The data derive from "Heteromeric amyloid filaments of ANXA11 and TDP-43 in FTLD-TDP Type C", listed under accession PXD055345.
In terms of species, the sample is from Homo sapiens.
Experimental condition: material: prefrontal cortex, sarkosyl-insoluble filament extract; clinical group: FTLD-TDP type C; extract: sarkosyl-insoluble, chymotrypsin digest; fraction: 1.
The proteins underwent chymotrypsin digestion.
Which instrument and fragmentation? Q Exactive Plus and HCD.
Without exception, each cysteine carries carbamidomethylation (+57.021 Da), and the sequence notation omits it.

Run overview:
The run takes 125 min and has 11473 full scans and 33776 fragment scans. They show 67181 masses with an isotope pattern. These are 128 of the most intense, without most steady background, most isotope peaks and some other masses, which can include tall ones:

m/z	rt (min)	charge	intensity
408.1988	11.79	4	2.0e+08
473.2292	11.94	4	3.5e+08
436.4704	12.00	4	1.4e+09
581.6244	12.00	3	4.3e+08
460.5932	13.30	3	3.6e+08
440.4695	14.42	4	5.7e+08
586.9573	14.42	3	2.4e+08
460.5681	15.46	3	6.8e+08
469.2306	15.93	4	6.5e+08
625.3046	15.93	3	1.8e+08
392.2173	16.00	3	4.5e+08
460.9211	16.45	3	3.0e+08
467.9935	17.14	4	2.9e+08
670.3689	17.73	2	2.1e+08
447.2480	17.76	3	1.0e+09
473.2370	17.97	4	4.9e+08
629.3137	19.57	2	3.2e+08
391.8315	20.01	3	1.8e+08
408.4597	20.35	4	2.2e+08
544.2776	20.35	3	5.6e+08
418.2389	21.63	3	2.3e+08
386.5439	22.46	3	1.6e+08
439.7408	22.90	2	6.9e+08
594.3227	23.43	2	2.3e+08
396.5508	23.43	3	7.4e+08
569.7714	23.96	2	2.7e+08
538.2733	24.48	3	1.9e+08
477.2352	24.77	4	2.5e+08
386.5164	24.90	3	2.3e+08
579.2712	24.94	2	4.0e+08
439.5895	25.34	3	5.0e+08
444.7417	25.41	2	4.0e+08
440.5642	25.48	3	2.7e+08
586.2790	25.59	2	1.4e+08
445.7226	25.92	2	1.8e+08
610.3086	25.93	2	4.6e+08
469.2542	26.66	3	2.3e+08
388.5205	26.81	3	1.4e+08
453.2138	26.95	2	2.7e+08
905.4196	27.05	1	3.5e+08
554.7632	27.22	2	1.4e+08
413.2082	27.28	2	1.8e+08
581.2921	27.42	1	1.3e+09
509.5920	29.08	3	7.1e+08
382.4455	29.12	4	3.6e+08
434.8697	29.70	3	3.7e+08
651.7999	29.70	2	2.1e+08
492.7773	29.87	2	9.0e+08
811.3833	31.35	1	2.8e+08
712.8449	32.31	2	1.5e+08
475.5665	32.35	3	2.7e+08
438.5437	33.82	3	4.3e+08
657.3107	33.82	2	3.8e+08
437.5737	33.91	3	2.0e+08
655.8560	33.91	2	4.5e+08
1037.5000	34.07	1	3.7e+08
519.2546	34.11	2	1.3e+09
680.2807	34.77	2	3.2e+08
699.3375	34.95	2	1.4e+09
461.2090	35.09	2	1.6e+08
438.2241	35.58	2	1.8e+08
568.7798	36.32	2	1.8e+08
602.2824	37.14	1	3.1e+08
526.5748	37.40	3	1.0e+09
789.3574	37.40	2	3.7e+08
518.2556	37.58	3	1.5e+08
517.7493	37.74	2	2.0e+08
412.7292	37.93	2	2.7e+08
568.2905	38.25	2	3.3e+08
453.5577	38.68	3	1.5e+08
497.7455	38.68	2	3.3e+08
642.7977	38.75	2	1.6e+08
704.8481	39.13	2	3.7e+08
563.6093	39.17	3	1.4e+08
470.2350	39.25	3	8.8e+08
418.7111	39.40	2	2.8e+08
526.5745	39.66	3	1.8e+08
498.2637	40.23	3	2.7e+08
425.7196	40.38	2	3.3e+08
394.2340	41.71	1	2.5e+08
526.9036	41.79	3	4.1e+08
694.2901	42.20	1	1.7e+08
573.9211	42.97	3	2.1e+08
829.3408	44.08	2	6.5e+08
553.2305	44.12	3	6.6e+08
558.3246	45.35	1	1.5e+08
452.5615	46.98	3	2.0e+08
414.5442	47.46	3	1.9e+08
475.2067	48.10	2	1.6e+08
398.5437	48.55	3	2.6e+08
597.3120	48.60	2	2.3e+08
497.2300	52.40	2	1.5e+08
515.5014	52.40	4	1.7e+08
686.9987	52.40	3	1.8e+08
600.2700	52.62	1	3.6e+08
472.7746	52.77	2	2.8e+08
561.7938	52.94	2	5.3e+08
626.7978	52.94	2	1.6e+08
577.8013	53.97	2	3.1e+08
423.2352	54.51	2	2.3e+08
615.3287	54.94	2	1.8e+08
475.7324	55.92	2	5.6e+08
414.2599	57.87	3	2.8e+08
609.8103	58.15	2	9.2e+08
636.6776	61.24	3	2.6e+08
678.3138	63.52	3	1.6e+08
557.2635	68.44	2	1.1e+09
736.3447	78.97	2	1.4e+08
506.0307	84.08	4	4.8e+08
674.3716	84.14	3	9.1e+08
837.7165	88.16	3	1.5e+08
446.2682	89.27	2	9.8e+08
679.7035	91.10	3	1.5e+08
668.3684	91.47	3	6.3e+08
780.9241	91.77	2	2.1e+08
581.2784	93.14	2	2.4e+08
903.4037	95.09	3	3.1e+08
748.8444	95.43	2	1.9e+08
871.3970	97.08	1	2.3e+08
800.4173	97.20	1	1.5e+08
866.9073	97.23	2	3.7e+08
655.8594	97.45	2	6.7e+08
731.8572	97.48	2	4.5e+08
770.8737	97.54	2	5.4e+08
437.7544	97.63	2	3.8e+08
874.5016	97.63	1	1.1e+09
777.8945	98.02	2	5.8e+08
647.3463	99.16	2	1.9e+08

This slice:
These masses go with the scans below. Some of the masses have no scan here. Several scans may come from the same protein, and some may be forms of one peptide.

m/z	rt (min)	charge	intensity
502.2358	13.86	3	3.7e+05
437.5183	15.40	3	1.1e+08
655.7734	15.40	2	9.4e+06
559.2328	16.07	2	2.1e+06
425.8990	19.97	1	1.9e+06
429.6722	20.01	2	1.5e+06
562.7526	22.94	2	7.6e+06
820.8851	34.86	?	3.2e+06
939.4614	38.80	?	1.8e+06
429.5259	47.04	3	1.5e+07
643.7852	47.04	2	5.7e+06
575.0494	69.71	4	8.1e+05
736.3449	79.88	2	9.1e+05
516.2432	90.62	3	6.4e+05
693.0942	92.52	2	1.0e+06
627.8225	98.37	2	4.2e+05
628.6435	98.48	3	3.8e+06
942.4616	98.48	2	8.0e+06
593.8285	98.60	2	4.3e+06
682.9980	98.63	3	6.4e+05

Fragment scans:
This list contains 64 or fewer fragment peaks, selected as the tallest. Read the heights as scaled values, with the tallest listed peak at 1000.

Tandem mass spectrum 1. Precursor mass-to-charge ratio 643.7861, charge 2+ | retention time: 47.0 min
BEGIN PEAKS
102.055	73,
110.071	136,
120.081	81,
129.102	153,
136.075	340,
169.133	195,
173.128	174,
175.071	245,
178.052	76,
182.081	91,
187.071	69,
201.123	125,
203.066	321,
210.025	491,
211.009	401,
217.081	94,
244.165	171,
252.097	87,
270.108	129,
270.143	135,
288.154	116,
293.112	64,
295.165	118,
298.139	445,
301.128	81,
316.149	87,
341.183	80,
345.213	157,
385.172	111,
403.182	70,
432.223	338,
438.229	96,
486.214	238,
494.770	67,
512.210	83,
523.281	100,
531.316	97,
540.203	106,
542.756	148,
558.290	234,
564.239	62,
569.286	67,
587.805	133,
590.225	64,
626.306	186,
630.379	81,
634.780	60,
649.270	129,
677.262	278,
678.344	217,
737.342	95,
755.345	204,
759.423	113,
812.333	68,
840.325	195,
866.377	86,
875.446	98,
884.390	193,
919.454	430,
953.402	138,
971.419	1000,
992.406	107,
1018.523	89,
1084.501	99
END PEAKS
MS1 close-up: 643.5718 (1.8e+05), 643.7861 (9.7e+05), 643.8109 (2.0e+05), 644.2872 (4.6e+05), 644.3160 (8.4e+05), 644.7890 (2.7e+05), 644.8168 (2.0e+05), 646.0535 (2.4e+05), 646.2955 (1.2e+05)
Fragment annotation:
295.165	y2
432.223	y3
569.286	y4
626.306	y5
755.345	y6
884.390	y7
971.419	y8
486.214	y8^2
1084.501	y9
542.756	y9^2
203.066	b2
316.149	b3
403.182	b4
992.406	b9
737.342	y6-H2O
866.377	y7-H2O
953.402	y8-H2O
298.139	b3-H2O
385.172	b4-H2O
175.071	a2
288.154	a3
634.780	precursor-H2O^2
173.128	int. SI-CO
187.071	int. EG
201.123	int. SI
217.081	int. SE
301.128	int. HY
102.055	E immonium
110.071	H immonium
136.075	Y immonium
Possible sequences:
1. DSISEEGHHYL - 0.99
Source protein: Calcium/calmodulin-dependent protein kinase type II subunit alpha (CAMK2A, Q9UQM7)

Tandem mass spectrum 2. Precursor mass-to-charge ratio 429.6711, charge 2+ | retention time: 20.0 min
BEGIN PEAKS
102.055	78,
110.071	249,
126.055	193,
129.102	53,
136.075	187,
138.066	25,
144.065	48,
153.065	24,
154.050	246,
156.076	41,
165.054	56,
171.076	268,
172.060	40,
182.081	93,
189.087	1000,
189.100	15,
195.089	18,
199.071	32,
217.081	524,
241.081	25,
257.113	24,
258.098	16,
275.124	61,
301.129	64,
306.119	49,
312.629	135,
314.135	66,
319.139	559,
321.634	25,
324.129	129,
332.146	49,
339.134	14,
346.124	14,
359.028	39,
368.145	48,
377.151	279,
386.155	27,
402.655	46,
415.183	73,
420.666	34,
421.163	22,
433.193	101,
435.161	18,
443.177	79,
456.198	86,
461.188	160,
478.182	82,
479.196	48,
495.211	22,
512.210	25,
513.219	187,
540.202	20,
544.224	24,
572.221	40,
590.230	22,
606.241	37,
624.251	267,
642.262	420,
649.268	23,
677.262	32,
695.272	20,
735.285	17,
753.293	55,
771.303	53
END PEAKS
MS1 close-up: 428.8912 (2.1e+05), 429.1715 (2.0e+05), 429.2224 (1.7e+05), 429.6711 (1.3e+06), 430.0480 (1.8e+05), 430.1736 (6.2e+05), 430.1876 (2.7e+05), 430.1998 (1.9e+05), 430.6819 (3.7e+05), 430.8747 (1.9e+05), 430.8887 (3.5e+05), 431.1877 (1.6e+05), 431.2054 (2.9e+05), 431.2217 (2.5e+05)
Fragment annotation:
182.081	y1
319.139	y2
456.198	y3
513.219	y4
257.113	y4^2
642.262	y5
321.634	y5^2
771.303	y6
386.155	y6^2
217.081	b2
346.124	b3
540.202	b5
677.262	b6
339.134	b6^2
301.129	y2-H2O
495.211	y4-H2O
624.251	y5-H2O
312.629	y5-H2O^2
753.293	y6-H2O
377.151	y6-H2O^2
199.071	b2-H2O
189.087	a2
512.210	a5
649.268	a6
420.666	precursor-H2O^2
421.163	precursor-NH3^2
195.089	int. GH
275.124	int. HH
306.119	int. EGH-H2O
324.129	int. EGH
332.146	int. GHH
461.188	int. EGHH
102.055	E immonium
110.071	H immonium
136.075	Y immonium
Possible sequences:
1. SEEGHHY - 0.99
Source protein: Calcium/calmodulin-dependent protein kinase type II subunit alpha (CAMK2A, Q9UQM7)

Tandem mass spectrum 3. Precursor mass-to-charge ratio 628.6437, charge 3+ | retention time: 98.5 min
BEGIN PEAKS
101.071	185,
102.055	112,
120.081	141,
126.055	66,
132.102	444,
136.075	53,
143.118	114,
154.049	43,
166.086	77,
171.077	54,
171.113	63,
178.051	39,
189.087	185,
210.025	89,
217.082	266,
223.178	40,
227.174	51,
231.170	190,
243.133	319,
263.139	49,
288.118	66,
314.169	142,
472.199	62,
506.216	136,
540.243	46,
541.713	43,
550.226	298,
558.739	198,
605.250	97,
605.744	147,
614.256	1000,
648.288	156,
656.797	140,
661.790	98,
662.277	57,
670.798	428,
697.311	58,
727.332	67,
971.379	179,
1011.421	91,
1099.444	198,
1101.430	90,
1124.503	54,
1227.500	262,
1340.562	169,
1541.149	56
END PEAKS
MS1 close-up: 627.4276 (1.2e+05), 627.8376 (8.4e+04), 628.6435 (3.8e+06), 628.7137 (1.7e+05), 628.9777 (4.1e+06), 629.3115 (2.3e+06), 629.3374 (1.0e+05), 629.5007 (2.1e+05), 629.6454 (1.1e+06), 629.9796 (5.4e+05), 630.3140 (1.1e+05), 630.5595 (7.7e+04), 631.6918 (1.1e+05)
Fragment annotation:
132.102	y1
231.170	y2
217.082	b2
288.118	b3
971.379	b9
1099.444	b10
550.226	b10^2
1227.500	b11
614.256	b11^2
670.798	b12^2
727.332	b13^2
541.713	b10-NH3^2
605.250	b11-H2O^2
605.744	b11-NH3^2
661.790	b12-H2O^2
189.087	a2
143.118	int. AV-CO
171.113	int. AV
227.174	int. IL
243.133	int. LE
314.169	int. LEA
101.071	Q immonium
102.055	E immonium
Possible sequences:
1. SEADASHCIQQILEAVL - 0.99
Source protein: Calcium/calmodulin-dependent protein kinase type II subunit alpha (CAMK2A, Q9UQM7) (or a close relative)

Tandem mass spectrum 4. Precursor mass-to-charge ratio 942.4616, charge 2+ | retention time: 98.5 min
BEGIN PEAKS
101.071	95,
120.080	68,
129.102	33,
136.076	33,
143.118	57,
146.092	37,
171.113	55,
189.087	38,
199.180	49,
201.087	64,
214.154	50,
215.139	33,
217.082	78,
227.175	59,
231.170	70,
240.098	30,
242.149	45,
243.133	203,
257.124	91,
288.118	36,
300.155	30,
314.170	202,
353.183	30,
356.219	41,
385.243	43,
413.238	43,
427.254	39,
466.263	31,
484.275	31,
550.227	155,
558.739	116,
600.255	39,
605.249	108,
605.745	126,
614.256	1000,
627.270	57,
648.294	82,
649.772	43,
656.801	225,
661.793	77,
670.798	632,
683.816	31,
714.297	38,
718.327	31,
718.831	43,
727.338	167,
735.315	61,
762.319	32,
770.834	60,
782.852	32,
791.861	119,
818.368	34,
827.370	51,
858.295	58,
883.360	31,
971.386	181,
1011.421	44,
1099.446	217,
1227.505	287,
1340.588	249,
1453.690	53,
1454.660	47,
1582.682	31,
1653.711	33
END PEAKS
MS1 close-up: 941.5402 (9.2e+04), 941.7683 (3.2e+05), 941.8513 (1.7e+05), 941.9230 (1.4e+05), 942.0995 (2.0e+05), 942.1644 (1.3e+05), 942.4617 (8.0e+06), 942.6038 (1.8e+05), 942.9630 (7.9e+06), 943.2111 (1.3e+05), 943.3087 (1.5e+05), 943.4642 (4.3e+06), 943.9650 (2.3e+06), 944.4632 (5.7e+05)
The same neutral mass as scan 3, at another charge and at about the same time. Recurring here: that scan's b9, b10, b10^2, b11, b11^2, b12^2, b13^2 and y2.
Fragment annotation:
231.170	y2
217.082	b2
288.118	b3
971.386	b9
1099.446	b10
550.227	b10^2
1227.505	b11
614.256	b11^2
1340.588	b12
670.798	b12^2
727.338	b13^2
791.861	b14^2
413.238	y4-H2O
605.249	b11-H2O^2
605.745	b11-NH3^2
661.793	b12-H2O^2
718.831	b13-NH3^2
782.852	b14-H2O^2
818.368	b15-H2O^2
189.087	a2
143.118	int. AV-CO
171.113	int. AV
199.180	int. IL-CO
201.087	int. EA
214.154	int. IQ-CO
215.139	int. LE-CO
227.175	int. IL
242.149	int. IQ
243.133	int. LE
257.124	int. QQ
300.155	int. EAV
314.170	int. LEA
356.219	int. ILE
427.254	int. ILEA
484.275	int. QILE
101.071	Q immonium
Possible sequences:
1. SEADASHCIQQILEAVL - 0.99
Source protein: Calcium/calmodulin-dependent protein kinase type II subunit alpha (CAMK2A, Q9UQM7) (or a close relative)

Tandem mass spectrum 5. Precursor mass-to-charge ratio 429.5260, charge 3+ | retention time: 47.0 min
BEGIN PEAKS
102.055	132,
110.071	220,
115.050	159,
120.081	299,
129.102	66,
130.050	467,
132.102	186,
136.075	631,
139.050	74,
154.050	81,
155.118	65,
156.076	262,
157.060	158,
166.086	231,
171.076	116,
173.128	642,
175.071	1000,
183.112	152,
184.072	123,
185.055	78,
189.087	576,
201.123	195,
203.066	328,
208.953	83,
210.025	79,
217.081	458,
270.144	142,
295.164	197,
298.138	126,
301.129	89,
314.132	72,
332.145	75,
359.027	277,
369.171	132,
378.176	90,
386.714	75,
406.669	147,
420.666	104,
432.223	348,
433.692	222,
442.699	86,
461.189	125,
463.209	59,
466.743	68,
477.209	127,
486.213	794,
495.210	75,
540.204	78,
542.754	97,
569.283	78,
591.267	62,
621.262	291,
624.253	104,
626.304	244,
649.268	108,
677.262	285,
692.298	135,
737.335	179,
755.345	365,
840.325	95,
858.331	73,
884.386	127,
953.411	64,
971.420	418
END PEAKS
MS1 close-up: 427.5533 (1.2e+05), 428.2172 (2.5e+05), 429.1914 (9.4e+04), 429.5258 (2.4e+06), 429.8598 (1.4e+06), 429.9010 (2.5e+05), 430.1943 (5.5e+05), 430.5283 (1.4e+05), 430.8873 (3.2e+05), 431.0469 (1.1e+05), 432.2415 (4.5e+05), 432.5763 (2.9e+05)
The same neutral mass as scan 1, at another charge and at about the same time. Shared peaks include scan 1's y3, y4, y5, y6, y7, y8, y8^2 and y9^2.
Fragment annotation:
132.102	y1
295.164	y2
432.223	y3
569.283	y4
626.304	y5
755.345	y6
378.176	y6^2
884.386	y7
442.699	y7^2
971.420	y8
486.213	y8^2
542.754	y9^2
203.066	b2
737.335	y6-H2O
369.171	y6-H2O^2
433.692	y7-H2O^2
953.411	y8-H2O
477.209	y8-H2O^2
185.055	b2-H2O
298.138	b3-H2O
175.071	a2
173.128	int. SI-CO
183.112	int. SI-H2O
189.087	int. SE-CO
201.123	int. SI
217.081	int. SE
301.129	int. HY
332.145	int. GHH
461.189	int. EGHH
495.210	int. GHHY
102.055	E immonium
110.071	H immonium
136.075	Y immonium
Possible sequences:
1. DSISEEGHHYL - 0.99
Source protein: Calcium/calmodulin-dependent protein kinase type II subunit alpha (CAMK2A, Q9UQM7)

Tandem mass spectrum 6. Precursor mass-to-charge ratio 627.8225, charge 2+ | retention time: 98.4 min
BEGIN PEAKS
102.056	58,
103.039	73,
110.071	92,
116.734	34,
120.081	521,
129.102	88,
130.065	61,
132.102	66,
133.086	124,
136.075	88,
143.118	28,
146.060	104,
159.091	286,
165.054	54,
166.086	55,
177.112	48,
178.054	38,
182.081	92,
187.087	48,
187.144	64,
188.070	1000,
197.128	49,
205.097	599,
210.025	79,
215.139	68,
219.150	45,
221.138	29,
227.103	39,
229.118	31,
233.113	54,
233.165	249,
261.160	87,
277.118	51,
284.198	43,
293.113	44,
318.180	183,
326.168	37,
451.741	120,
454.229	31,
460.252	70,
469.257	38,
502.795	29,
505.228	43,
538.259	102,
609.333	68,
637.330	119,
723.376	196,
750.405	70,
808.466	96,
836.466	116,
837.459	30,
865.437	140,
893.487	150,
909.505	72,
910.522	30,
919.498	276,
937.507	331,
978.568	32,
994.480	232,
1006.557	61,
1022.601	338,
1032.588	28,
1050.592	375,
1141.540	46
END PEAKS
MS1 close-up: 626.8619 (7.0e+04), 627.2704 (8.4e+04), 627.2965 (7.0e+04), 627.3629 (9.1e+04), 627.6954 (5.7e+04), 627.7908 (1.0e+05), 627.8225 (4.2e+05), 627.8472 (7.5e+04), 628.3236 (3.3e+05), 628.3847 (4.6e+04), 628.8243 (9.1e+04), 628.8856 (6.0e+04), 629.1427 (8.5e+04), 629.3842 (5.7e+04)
Fragment annotation:
182.081	y1
538.259	y4
637.330	y5
750.405	y6
865.437	y7
994.480	y8
1141.540	y9
261.160	b2
505.228	b4
293.113	y2-H2O
233.165	a2
284.198	int. IVA
102.056	E immonium
120.081	F immonium
136.075	Y immonium
Possible sequences:
1. LFEDIVAREY - 0.99
Source protein: Calcium/calmodulin-dependent protein kinase type II subunit alpha (CAMK2A, Q9UQM7) (or a close relative)

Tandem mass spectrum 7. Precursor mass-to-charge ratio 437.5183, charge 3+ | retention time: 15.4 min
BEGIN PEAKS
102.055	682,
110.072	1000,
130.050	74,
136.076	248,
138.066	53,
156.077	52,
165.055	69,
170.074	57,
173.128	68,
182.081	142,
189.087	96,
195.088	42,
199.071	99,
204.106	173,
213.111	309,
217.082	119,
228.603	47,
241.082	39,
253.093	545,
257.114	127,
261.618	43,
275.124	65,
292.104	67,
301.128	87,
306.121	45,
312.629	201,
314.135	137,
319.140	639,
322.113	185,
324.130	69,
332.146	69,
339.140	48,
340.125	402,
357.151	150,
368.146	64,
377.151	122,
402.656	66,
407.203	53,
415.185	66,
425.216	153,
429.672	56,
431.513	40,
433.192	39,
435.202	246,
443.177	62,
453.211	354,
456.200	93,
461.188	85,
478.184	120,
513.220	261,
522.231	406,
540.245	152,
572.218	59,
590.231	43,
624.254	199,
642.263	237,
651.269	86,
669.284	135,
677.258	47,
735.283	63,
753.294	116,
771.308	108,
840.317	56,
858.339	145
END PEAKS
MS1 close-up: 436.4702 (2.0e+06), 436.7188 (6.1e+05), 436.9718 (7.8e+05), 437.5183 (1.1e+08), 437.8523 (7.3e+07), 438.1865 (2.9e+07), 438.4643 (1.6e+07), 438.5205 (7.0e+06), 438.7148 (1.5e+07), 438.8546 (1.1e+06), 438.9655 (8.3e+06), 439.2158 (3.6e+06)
Relative to scan 2, this peptide measures about 452.21 Da heavier. Recurring here: scan 2's y1, y2, y3, y4, y4^2, y5 and y6. Moved by the same mass: scan 2's b2 to 669.284 (b6 here).
Fragment annotation:
182.081	y1
319.140	y2
456.200	y3
228.603	y3^2
513.220	y4
257.114	y4^2
642.263	y5
771.308	y6
858.339	y7
429.672	y7^2
253.093	b2
340.125	b3
453.211	b4
540.245	b5
669.284	b6
301.128	y2-H2O
624.254	y5-H2O
312.629	y5-H2O^2
753.294	y6-H2O
377.151	y6-H2O^2
322.113	b3-H2O
435.202	b4-H2O
522.231	b5-H2O
261.618	b5-H2O^2
651.269	b6-H2O
425.216	a4
431.513	precursor-H2O^3
189.087	int. SE-CO
195.088	int. GH
199.071	int. SE-H2O
217.082	int. SE
275.124	int. HH
306.121	int. EGH-H2O
324.130	int. EGH
332.146	int. GHH
461.188	int. EGHH
102.055	E immonium
110.072	H immonium
136.076	Y immonium
Possible sequences:
1. HDSISEEGHHY - 0.99
Source protein: Calcium/calmodulin-dependent protein kinase type II subunit alpha (CAMK2A, Q9UQM7)

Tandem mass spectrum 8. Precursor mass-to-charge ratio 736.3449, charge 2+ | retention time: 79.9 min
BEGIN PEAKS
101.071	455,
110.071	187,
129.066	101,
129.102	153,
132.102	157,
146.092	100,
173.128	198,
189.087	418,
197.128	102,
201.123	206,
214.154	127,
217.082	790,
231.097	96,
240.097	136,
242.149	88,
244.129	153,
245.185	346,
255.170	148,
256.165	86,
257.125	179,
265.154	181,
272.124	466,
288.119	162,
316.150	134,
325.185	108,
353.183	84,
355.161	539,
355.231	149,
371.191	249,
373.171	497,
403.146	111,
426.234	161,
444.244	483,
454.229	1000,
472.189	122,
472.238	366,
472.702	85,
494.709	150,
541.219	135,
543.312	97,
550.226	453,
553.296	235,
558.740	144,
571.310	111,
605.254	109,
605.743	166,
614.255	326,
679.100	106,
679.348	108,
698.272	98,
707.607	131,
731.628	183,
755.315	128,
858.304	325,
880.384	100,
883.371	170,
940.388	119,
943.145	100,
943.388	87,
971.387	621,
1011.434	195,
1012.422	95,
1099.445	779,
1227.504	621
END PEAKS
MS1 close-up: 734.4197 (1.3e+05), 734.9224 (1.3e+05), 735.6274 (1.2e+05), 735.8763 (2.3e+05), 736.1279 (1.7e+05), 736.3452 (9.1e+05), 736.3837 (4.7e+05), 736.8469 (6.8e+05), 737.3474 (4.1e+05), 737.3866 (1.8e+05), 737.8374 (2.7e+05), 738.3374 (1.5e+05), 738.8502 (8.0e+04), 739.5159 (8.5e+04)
Compared with scan 4, this peptide measures about 412.23 Da lighter. Recurring here: scan 4's b2, b3, b9, b10, b10^2, b11 and b11^2.
Fragment annotation:
132.102	y1
245.185	y2
217.082	b2
288.119	b3
403.146	b4
698.272	b7
858.304	b8
971.387	b9
1099.445	b10
550.226	b10^2
1227.504	b11
614.255	b11^2
355.231	y3-H2O
541.219	b10-H2O^2
605.254	b11-H2O^2
605.743	b11-NH3^2
189.087	a2
943.388	a9
101.071	Q immonium
110.071	H immonium
Possible sequences:
1. SEADASHCIQQIL - 0.99
Source protein: Calcium/calmodulin-dependent protein kinase type II subunit alpha (CAMK2A, Q9UQM7) (or a close relative)

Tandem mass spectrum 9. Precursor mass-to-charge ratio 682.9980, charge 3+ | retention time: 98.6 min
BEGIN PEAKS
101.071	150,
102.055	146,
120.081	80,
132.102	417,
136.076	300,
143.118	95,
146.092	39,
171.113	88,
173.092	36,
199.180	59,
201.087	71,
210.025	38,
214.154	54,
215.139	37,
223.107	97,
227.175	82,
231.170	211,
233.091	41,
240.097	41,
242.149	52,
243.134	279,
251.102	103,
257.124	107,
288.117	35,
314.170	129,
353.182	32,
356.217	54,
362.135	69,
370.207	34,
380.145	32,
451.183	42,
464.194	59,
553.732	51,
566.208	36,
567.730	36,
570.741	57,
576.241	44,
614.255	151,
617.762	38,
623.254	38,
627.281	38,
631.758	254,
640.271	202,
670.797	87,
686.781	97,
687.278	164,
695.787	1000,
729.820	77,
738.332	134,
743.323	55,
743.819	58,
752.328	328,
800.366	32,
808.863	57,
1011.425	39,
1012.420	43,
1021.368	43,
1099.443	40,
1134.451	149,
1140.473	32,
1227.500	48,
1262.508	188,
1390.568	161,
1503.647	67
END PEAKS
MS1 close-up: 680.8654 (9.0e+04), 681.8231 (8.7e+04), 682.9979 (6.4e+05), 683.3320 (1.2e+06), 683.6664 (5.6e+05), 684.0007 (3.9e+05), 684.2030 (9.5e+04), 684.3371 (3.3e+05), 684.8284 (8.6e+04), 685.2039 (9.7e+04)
Against scan 3, this peptide measures about 163.06 Da heavier. Shared peaks include that scan's y1 and y2. Moved by the same mass, divided by the ion's charge: scan 3's b2 to 380.145 (b3 here), b3 to 451.183 (b4 here), b9 to 1134.451 (b10 here), b10 to 1262.508 (b11 here), b10^2 to 631.758 (b11^2 here).
Fragment annotation:
132.102	y1
231.170	y2
251.102	b2
380.145	b3
451.183	b4
566.208	b5
1021.368	b9
1134.451	b10
567.730	b10^2
1262.508	b11
631.758	b11^2
1390.568	b12
695.787	b12^2
1503.647	b13
752.328	b13^2
808.863	b14^2
233.091	b2-H2O
362.135	b3-H2O
686.781	b12-H2O^2
687.278	b12-NH3^2
743.323	b13-H2O^2
743.819	b13-NH3^2
223.107	a2
143.118	int. AV-CO
171.113	int. AV
173.092	int. EA-CO
199.180	int. IL-CO
201.087	int. EA
214.154	int. IQ-CO
215.139	int. LE-CO
227.175	int. IL
242.149	int. IQ
243.134	int. LE
257.124	int. QQ
288.117	int. SEA
314.170	int. LEA
356.217	int. ILE
370.207	int. IQQ
101.071	Q immonium
102.055	E immonium
136.076	Y immonium
Possible sequences:
1. YSEADASHCIQQILEAVL - 0.99
Source protein: Calcium/calmodulin-dependent protein kinase type II subunit alpha (CAMK2A, Q9UQM7) (or a close relative)

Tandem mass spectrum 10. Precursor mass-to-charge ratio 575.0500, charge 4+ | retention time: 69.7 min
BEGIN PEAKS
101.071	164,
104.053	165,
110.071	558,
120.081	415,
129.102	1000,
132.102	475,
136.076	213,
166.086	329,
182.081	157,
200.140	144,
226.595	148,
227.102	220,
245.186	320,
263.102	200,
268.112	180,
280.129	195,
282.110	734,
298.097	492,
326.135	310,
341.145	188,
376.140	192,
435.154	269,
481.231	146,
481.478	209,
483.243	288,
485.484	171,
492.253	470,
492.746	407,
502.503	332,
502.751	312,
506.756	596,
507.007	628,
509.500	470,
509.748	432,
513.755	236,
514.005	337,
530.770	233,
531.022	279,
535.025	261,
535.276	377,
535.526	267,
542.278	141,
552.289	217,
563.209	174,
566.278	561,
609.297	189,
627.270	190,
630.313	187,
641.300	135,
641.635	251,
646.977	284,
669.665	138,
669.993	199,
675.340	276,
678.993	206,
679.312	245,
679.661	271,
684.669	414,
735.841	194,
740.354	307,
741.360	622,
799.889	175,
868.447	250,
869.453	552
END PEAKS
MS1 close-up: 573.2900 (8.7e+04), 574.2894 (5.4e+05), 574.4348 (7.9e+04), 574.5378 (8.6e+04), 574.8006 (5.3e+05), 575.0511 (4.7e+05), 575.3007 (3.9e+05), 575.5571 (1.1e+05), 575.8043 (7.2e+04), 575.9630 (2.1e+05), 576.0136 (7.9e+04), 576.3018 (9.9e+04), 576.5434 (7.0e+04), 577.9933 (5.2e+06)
Fragment annotation:
132.102	y1
245.186	y2
298.097	b2
435.154	b3
563.209	b4
282.110	b4^2
376.140	b6^2
679.312	b11^2
735.841	b12^2
799.889	b13^2
646.977	b16^3
684.669	b17^3
341.145	int. PEN
101.071	Q immonium
104.053	M immonium
110.071	H immonium
Possible sequences:
1. HCHQMGVVHRDLKPENLLL via the M+1 peak - 0.98
Source protein: Calcium/calmodulin-dependent protein kinase type II subunit alpha (CAMK2A, Q9UQM7) (or a close relative)

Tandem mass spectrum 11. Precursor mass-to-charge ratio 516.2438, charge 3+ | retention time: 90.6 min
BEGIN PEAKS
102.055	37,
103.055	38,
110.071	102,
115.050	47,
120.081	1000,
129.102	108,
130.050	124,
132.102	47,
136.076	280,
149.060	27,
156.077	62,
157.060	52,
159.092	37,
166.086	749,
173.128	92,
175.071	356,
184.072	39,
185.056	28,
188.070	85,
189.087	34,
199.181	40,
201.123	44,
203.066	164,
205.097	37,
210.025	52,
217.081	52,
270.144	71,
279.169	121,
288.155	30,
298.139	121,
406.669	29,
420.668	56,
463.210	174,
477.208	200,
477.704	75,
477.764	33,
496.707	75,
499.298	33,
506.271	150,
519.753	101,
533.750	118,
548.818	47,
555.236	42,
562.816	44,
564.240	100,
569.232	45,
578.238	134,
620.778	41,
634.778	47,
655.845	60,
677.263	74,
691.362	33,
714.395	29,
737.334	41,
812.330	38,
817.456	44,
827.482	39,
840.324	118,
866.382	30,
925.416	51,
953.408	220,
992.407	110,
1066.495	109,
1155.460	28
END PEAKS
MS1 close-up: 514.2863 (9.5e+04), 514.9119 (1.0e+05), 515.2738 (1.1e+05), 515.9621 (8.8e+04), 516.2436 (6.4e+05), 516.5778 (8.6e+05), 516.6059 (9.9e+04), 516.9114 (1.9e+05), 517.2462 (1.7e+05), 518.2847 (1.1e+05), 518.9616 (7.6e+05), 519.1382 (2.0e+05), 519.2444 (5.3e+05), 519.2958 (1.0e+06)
Fragment annotation:
166.086	y1
279.169	y2
203.066	b2
992.407	b9
496.707	b9^2
1155.460	b10
578.238	b10^2
634.778	b11^2
185.056	b2-H2O
298.139	b3-H2O
569.232	b10-H2O^2
175.071	a2
288.155	a3
173.128	int. SI-CO
189.087	int. SE-CO
201.123	int. SI
217.081	int. SE
102.055	E immonium
110.071	H immonium
120.081	F immonium
136.076	Y immonium
Possible sequences:
1. DSISEEGHHYLIF - 0.90
Source protein: Calcium/calmodulin-dependent protein kinase type II subunit alpha (CAMK2A, Q9UQM7)

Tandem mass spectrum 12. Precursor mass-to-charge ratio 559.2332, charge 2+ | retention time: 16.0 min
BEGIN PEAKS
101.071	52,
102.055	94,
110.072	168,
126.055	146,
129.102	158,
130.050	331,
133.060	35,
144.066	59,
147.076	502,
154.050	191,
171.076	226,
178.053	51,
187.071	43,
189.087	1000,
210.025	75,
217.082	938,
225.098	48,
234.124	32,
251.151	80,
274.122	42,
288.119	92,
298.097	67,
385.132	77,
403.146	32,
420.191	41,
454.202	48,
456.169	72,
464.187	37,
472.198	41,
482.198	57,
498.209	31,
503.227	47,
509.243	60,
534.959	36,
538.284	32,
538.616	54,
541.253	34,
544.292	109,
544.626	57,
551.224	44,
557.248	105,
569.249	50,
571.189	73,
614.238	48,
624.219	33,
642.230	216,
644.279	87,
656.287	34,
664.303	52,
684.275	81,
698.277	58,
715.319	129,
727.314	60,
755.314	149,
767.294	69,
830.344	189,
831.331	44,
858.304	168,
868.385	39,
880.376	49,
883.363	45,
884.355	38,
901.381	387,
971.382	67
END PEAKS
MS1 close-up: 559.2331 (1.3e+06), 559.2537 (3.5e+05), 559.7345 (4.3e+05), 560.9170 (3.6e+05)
Against scan 8, this peptide measures about 354.22 Da lighter. Recurring here: scan 8's b2, b3, b4, b7, b8 and b9.
Fragment annotation:
147.076	y1
420.191	y3
557.248	y4
644.279	y5
715.319	y6
830.344	y7
901.381	y8
217.082	b2
288.119	b3
403.146	b4
698.277	b7
858.304	b8
971.382	b9
130.050	y1-NH3
883.363	y8-H2O
884.355	y8-NH3
385.132	b4-H2O
456.169	b5-H2O
189.087	a2
187.071	int. AD
225.098	int. SH
274.122	int. CI
298.097	int. HC
498.209	int. SHCI
101.071	Q immonium
102.055	E immonium
110.072	H immonium
Possible sequences:
1. SEADASHCIQ - 0.99
Source protein: Calcium/calmodulin-dependent protein kinase type II subunit alpha (CAMK2A, Q9UQM7) (or a close relative)

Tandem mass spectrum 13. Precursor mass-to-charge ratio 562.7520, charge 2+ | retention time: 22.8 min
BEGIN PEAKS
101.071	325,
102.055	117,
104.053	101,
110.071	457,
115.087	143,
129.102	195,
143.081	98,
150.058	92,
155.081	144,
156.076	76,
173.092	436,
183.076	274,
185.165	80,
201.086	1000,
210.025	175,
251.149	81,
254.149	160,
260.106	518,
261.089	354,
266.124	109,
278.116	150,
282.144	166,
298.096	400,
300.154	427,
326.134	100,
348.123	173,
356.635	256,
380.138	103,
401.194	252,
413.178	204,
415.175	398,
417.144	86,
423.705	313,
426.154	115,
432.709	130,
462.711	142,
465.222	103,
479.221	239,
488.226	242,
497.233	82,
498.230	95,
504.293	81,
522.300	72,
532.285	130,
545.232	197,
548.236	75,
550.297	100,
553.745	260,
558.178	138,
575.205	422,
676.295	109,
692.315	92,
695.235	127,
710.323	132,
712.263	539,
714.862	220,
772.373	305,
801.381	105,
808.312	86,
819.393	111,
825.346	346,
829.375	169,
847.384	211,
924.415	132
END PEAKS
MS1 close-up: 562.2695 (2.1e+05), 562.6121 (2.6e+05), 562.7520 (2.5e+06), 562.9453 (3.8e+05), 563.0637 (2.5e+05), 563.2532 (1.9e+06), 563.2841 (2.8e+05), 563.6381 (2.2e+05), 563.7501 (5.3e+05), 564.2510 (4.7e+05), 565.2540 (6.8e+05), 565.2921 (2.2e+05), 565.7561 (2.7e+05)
Fragment annotation:
150.058	y1
278.116	y2
415.175	y3
575.205	y4
712.263	y5
356.635	y5^2
825.346	y6
413.178	y6^2
924.415	y7
462.711	y7^2
498.230	y8^2
201.086	b2
300.154	b3
550.297	b5
710.323	b6
847.384	b7
488.226	b8^2
260.106	y2-H2O
261.089	y2-NH3
558.178	y4-NH3
695.235	y5-NH3
348.123	y5-NH3^2
183.076	b2-H2O
282.144	b3-H2O
532.285	b5-H2O
692.315	b6-H2O
829.375	b7-H2O
479.221	b8-H2O^2
102.055	a1
173.092	a2
522.300	a5
819.393	a7
553.745	precursor-H2O^2
251.149	int. LH
266.124	int. HQ
298.096	int. HC
426.154	int. CHQ
548.236	int. LHCH
101.071	Q immonium
104.053	M immonium
110.071	H immonium
Possible sequences:
1. EAVLHCHQM - 0.99
Source protein: Calcium/calmodulin-dependent protein kinase type II subunit alpha (CAMK2A, Q9UQM7) (or a close relative)

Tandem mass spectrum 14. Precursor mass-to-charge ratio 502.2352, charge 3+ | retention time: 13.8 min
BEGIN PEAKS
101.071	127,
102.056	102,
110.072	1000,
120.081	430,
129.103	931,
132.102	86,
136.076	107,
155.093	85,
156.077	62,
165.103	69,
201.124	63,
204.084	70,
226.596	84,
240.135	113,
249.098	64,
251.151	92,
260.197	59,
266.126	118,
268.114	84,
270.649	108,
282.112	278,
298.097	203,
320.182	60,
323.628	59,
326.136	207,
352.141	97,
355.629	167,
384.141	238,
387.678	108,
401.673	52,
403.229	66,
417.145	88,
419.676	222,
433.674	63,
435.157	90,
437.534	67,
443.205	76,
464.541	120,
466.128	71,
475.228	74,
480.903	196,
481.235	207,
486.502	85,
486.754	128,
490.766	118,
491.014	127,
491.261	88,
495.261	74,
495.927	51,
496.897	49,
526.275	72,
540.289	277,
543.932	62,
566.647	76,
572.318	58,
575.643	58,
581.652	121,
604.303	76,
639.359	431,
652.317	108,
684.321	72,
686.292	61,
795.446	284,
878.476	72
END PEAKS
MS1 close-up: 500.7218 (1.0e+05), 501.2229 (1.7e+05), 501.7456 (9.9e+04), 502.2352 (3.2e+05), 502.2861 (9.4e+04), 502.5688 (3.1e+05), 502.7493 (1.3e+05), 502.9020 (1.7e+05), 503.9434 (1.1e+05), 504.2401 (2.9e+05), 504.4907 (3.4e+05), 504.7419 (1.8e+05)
Fragment annotation:
132.102	y1
403.229	y3
540.289	y4
270.649	y4^2
639.359	y5
320.182	y5^2
795.446	y7
604.303	y10^2
684.321	y11^2
298.097	b2
435.157	b3
282.112	b4^2
355.629	b5^2
384.141	b6^2
433.674	b7^2
652.317	y11-CH4SO^2
417.145	b3-H2O
480.903	precursor-CH4SO^3
101.071	Q immonium
110.072	H immonium
481.235	precursor-CH4SO^3+i
Possible sequences:
1. HCHQM(+15.99)GVVHRDL - 0.99
Source protein: Calcium/calmodulin-dependent protein kinase type II subunit alpha (CAMK2A, Q9UQM7) (or a close relative)

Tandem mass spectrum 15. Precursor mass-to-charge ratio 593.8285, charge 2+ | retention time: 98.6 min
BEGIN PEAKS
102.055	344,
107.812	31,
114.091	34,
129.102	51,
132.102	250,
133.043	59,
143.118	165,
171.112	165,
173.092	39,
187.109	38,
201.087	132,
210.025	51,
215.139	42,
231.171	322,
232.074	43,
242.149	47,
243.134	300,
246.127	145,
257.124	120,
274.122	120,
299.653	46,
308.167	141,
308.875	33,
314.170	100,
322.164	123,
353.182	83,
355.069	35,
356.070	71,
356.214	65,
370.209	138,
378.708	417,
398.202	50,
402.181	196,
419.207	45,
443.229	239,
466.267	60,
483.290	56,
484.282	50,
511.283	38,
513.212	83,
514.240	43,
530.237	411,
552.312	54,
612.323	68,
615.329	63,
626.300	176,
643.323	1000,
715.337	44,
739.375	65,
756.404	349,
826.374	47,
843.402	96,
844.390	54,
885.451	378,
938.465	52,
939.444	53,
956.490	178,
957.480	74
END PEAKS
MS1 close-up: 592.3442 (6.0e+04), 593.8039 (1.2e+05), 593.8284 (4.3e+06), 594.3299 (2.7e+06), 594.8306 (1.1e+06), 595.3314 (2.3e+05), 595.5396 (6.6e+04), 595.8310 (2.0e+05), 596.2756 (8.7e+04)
Against scan 4, the neutral mass is about 697.27 Da lighter. The peaks in common include that scan's y2. Shifted by that mass: scan 4's b9 to 274.122 (b2 here), b10 to 402.181 (b3 here), b11 to 530.237 (b4 here), b12 to 643.323 (b5 here).
Fragment annotation:
132.102	y1
231.171	y2
274.122	b2
402.181	b3
530.237	b4
643.323	b5
756.404	b6
885.451	b7
956.490	b8
114.091	y1-H2O
513.212	b4-NH3
626.300	b5-NH3
739.375	b6-NH3
133.043	a1
246.127	a2
615.329	a5
143.118	int. AV-CO
171.112	int. AV
173.092	int. EA-CO
201.087	int. EA
215.139	int. LE-CO
242.149	int. IQ
243.134	int. LE
257.124	int. QQ
314.170	int. LEA
370.209	int. IQQ
483.290	int. IQQI
102.055	E immonium
Possible sequences:
1. CIQQILEAVL - 0.99
Source protein: Calcium/calmodulin-dependent protein kinase type II subunit alpha (CAMK2A, Q9UQM7) (or a close relative)

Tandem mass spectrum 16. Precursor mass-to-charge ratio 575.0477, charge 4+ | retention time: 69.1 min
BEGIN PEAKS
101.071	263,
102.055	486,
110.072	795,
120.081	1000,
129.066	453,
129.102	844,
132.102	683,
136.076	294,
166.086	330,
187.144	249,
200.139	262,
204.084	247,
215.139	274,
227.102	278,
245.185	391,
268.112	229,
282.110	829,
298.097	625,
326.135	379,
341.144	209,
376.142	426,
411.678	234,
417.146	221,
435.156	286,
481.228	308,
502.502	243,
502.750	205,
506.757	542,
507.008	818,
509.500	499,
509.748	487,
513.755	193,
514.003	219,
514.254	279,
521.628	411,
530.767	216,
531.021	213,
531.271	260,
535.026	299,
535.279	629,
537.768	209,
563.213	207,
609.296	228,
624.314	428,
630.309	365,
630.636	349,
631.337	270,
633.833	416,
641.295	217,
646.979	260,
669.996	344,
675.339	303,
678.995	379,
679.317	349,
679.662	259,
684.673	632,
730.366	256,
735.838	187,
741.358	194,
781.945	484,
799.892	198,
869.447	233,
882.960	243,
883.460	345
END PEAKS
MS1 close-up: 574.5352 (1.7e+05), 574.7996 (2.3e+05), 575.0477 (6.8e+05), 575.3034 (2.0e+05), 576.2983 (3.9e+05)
Relative to scan 14, this peptide measures about 792.48 Da heavier. Recurring here: scan 14's b2, b3, b4^2 and y1.
Fragment annotation:
132.102	y1
245.185	y2
298.097	b2
435.156	b3
563.213	b4
282.110	b4^2
376.142	b6^2
735.838	b12^2
799.892	b13^2
417.146	b3-H2O
101.071	Q immonium
102.055	E immonium
110.072	H immonium
Possible sequences:
1. HCHQMGVVHRDLKPEN(+0.98)LLL - 0.65
2. HCHQMGVVHRDLKPENLLL via the M+1 peak - 0.20
Deamidation and a 13C precursor both add about 1 Da.
Source protein: Calcium/calmodulin-dependent protein kinase type II subunit alpha (CAMK2A, Q9UQM7) (or a close relative)

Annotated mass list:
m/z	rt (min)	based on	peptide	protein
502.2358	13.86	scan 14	HCHQM(+15.99)GVVHRDL	CAMK2A (or a close relative)
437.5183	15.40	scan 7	HDSISEEGHHY	CAMK2A
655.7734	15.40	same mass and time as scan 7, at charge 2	HDSISEEGHHY	CAMK2A
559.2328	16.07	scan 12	SEADASHCIQ	CAMK2A (or a close relative)
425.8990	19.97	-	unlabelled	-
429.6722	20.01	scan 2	SEEGHHY	CAMK2A
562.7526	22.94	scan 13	EAVLHCHQM	CAMK2A (or a close relative)
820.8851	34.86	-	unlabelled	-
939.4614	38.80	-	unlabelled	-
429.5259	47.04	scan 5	DSISEEGHHYL	CAMK2A
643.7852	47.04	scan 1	DSISEEGHHYL	CAMK2A
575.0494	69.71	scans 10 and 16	HCHQMGVVHRDLKPENLLL via the M+1 peak	CAMK2A (or a close relative)
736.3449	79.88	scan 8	SEADASHCIQQIL	CAMK2A (or a close relative)
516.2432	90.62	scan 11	DSISEEGHHYLIF	CAMK2A
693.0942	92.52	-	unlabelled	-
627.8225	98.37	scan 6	LFEDIVAREY	CAMK2A (or a close relative)
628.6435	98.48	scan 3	SEADASHCIQQILEAVL	CAMK2A (or a close relative)
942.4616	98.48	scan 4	SEADASHCIQQILEAVL	CAMK2A (or a close relative)
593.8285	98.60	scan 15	CIQQILEAVL	CAMK2A (or a close relative)
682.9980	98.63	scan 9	YSEADASHCIQQILEAVL	CAMK2A (or a close relative)

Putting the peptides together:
- Scans 1, 2, 3, 4, 5, 6, 7, 8, 9, 10, 11, 12, 13, 14, 15 and 16: 13 peptides of Calcium/calmodulin-dependent protein kinase type II subunit alpha (CAMK2A, Q9UQM7). These scans cover residues 76-89 and 97-143 of its 478 residues. 9 of the peptides could also come from a close relative.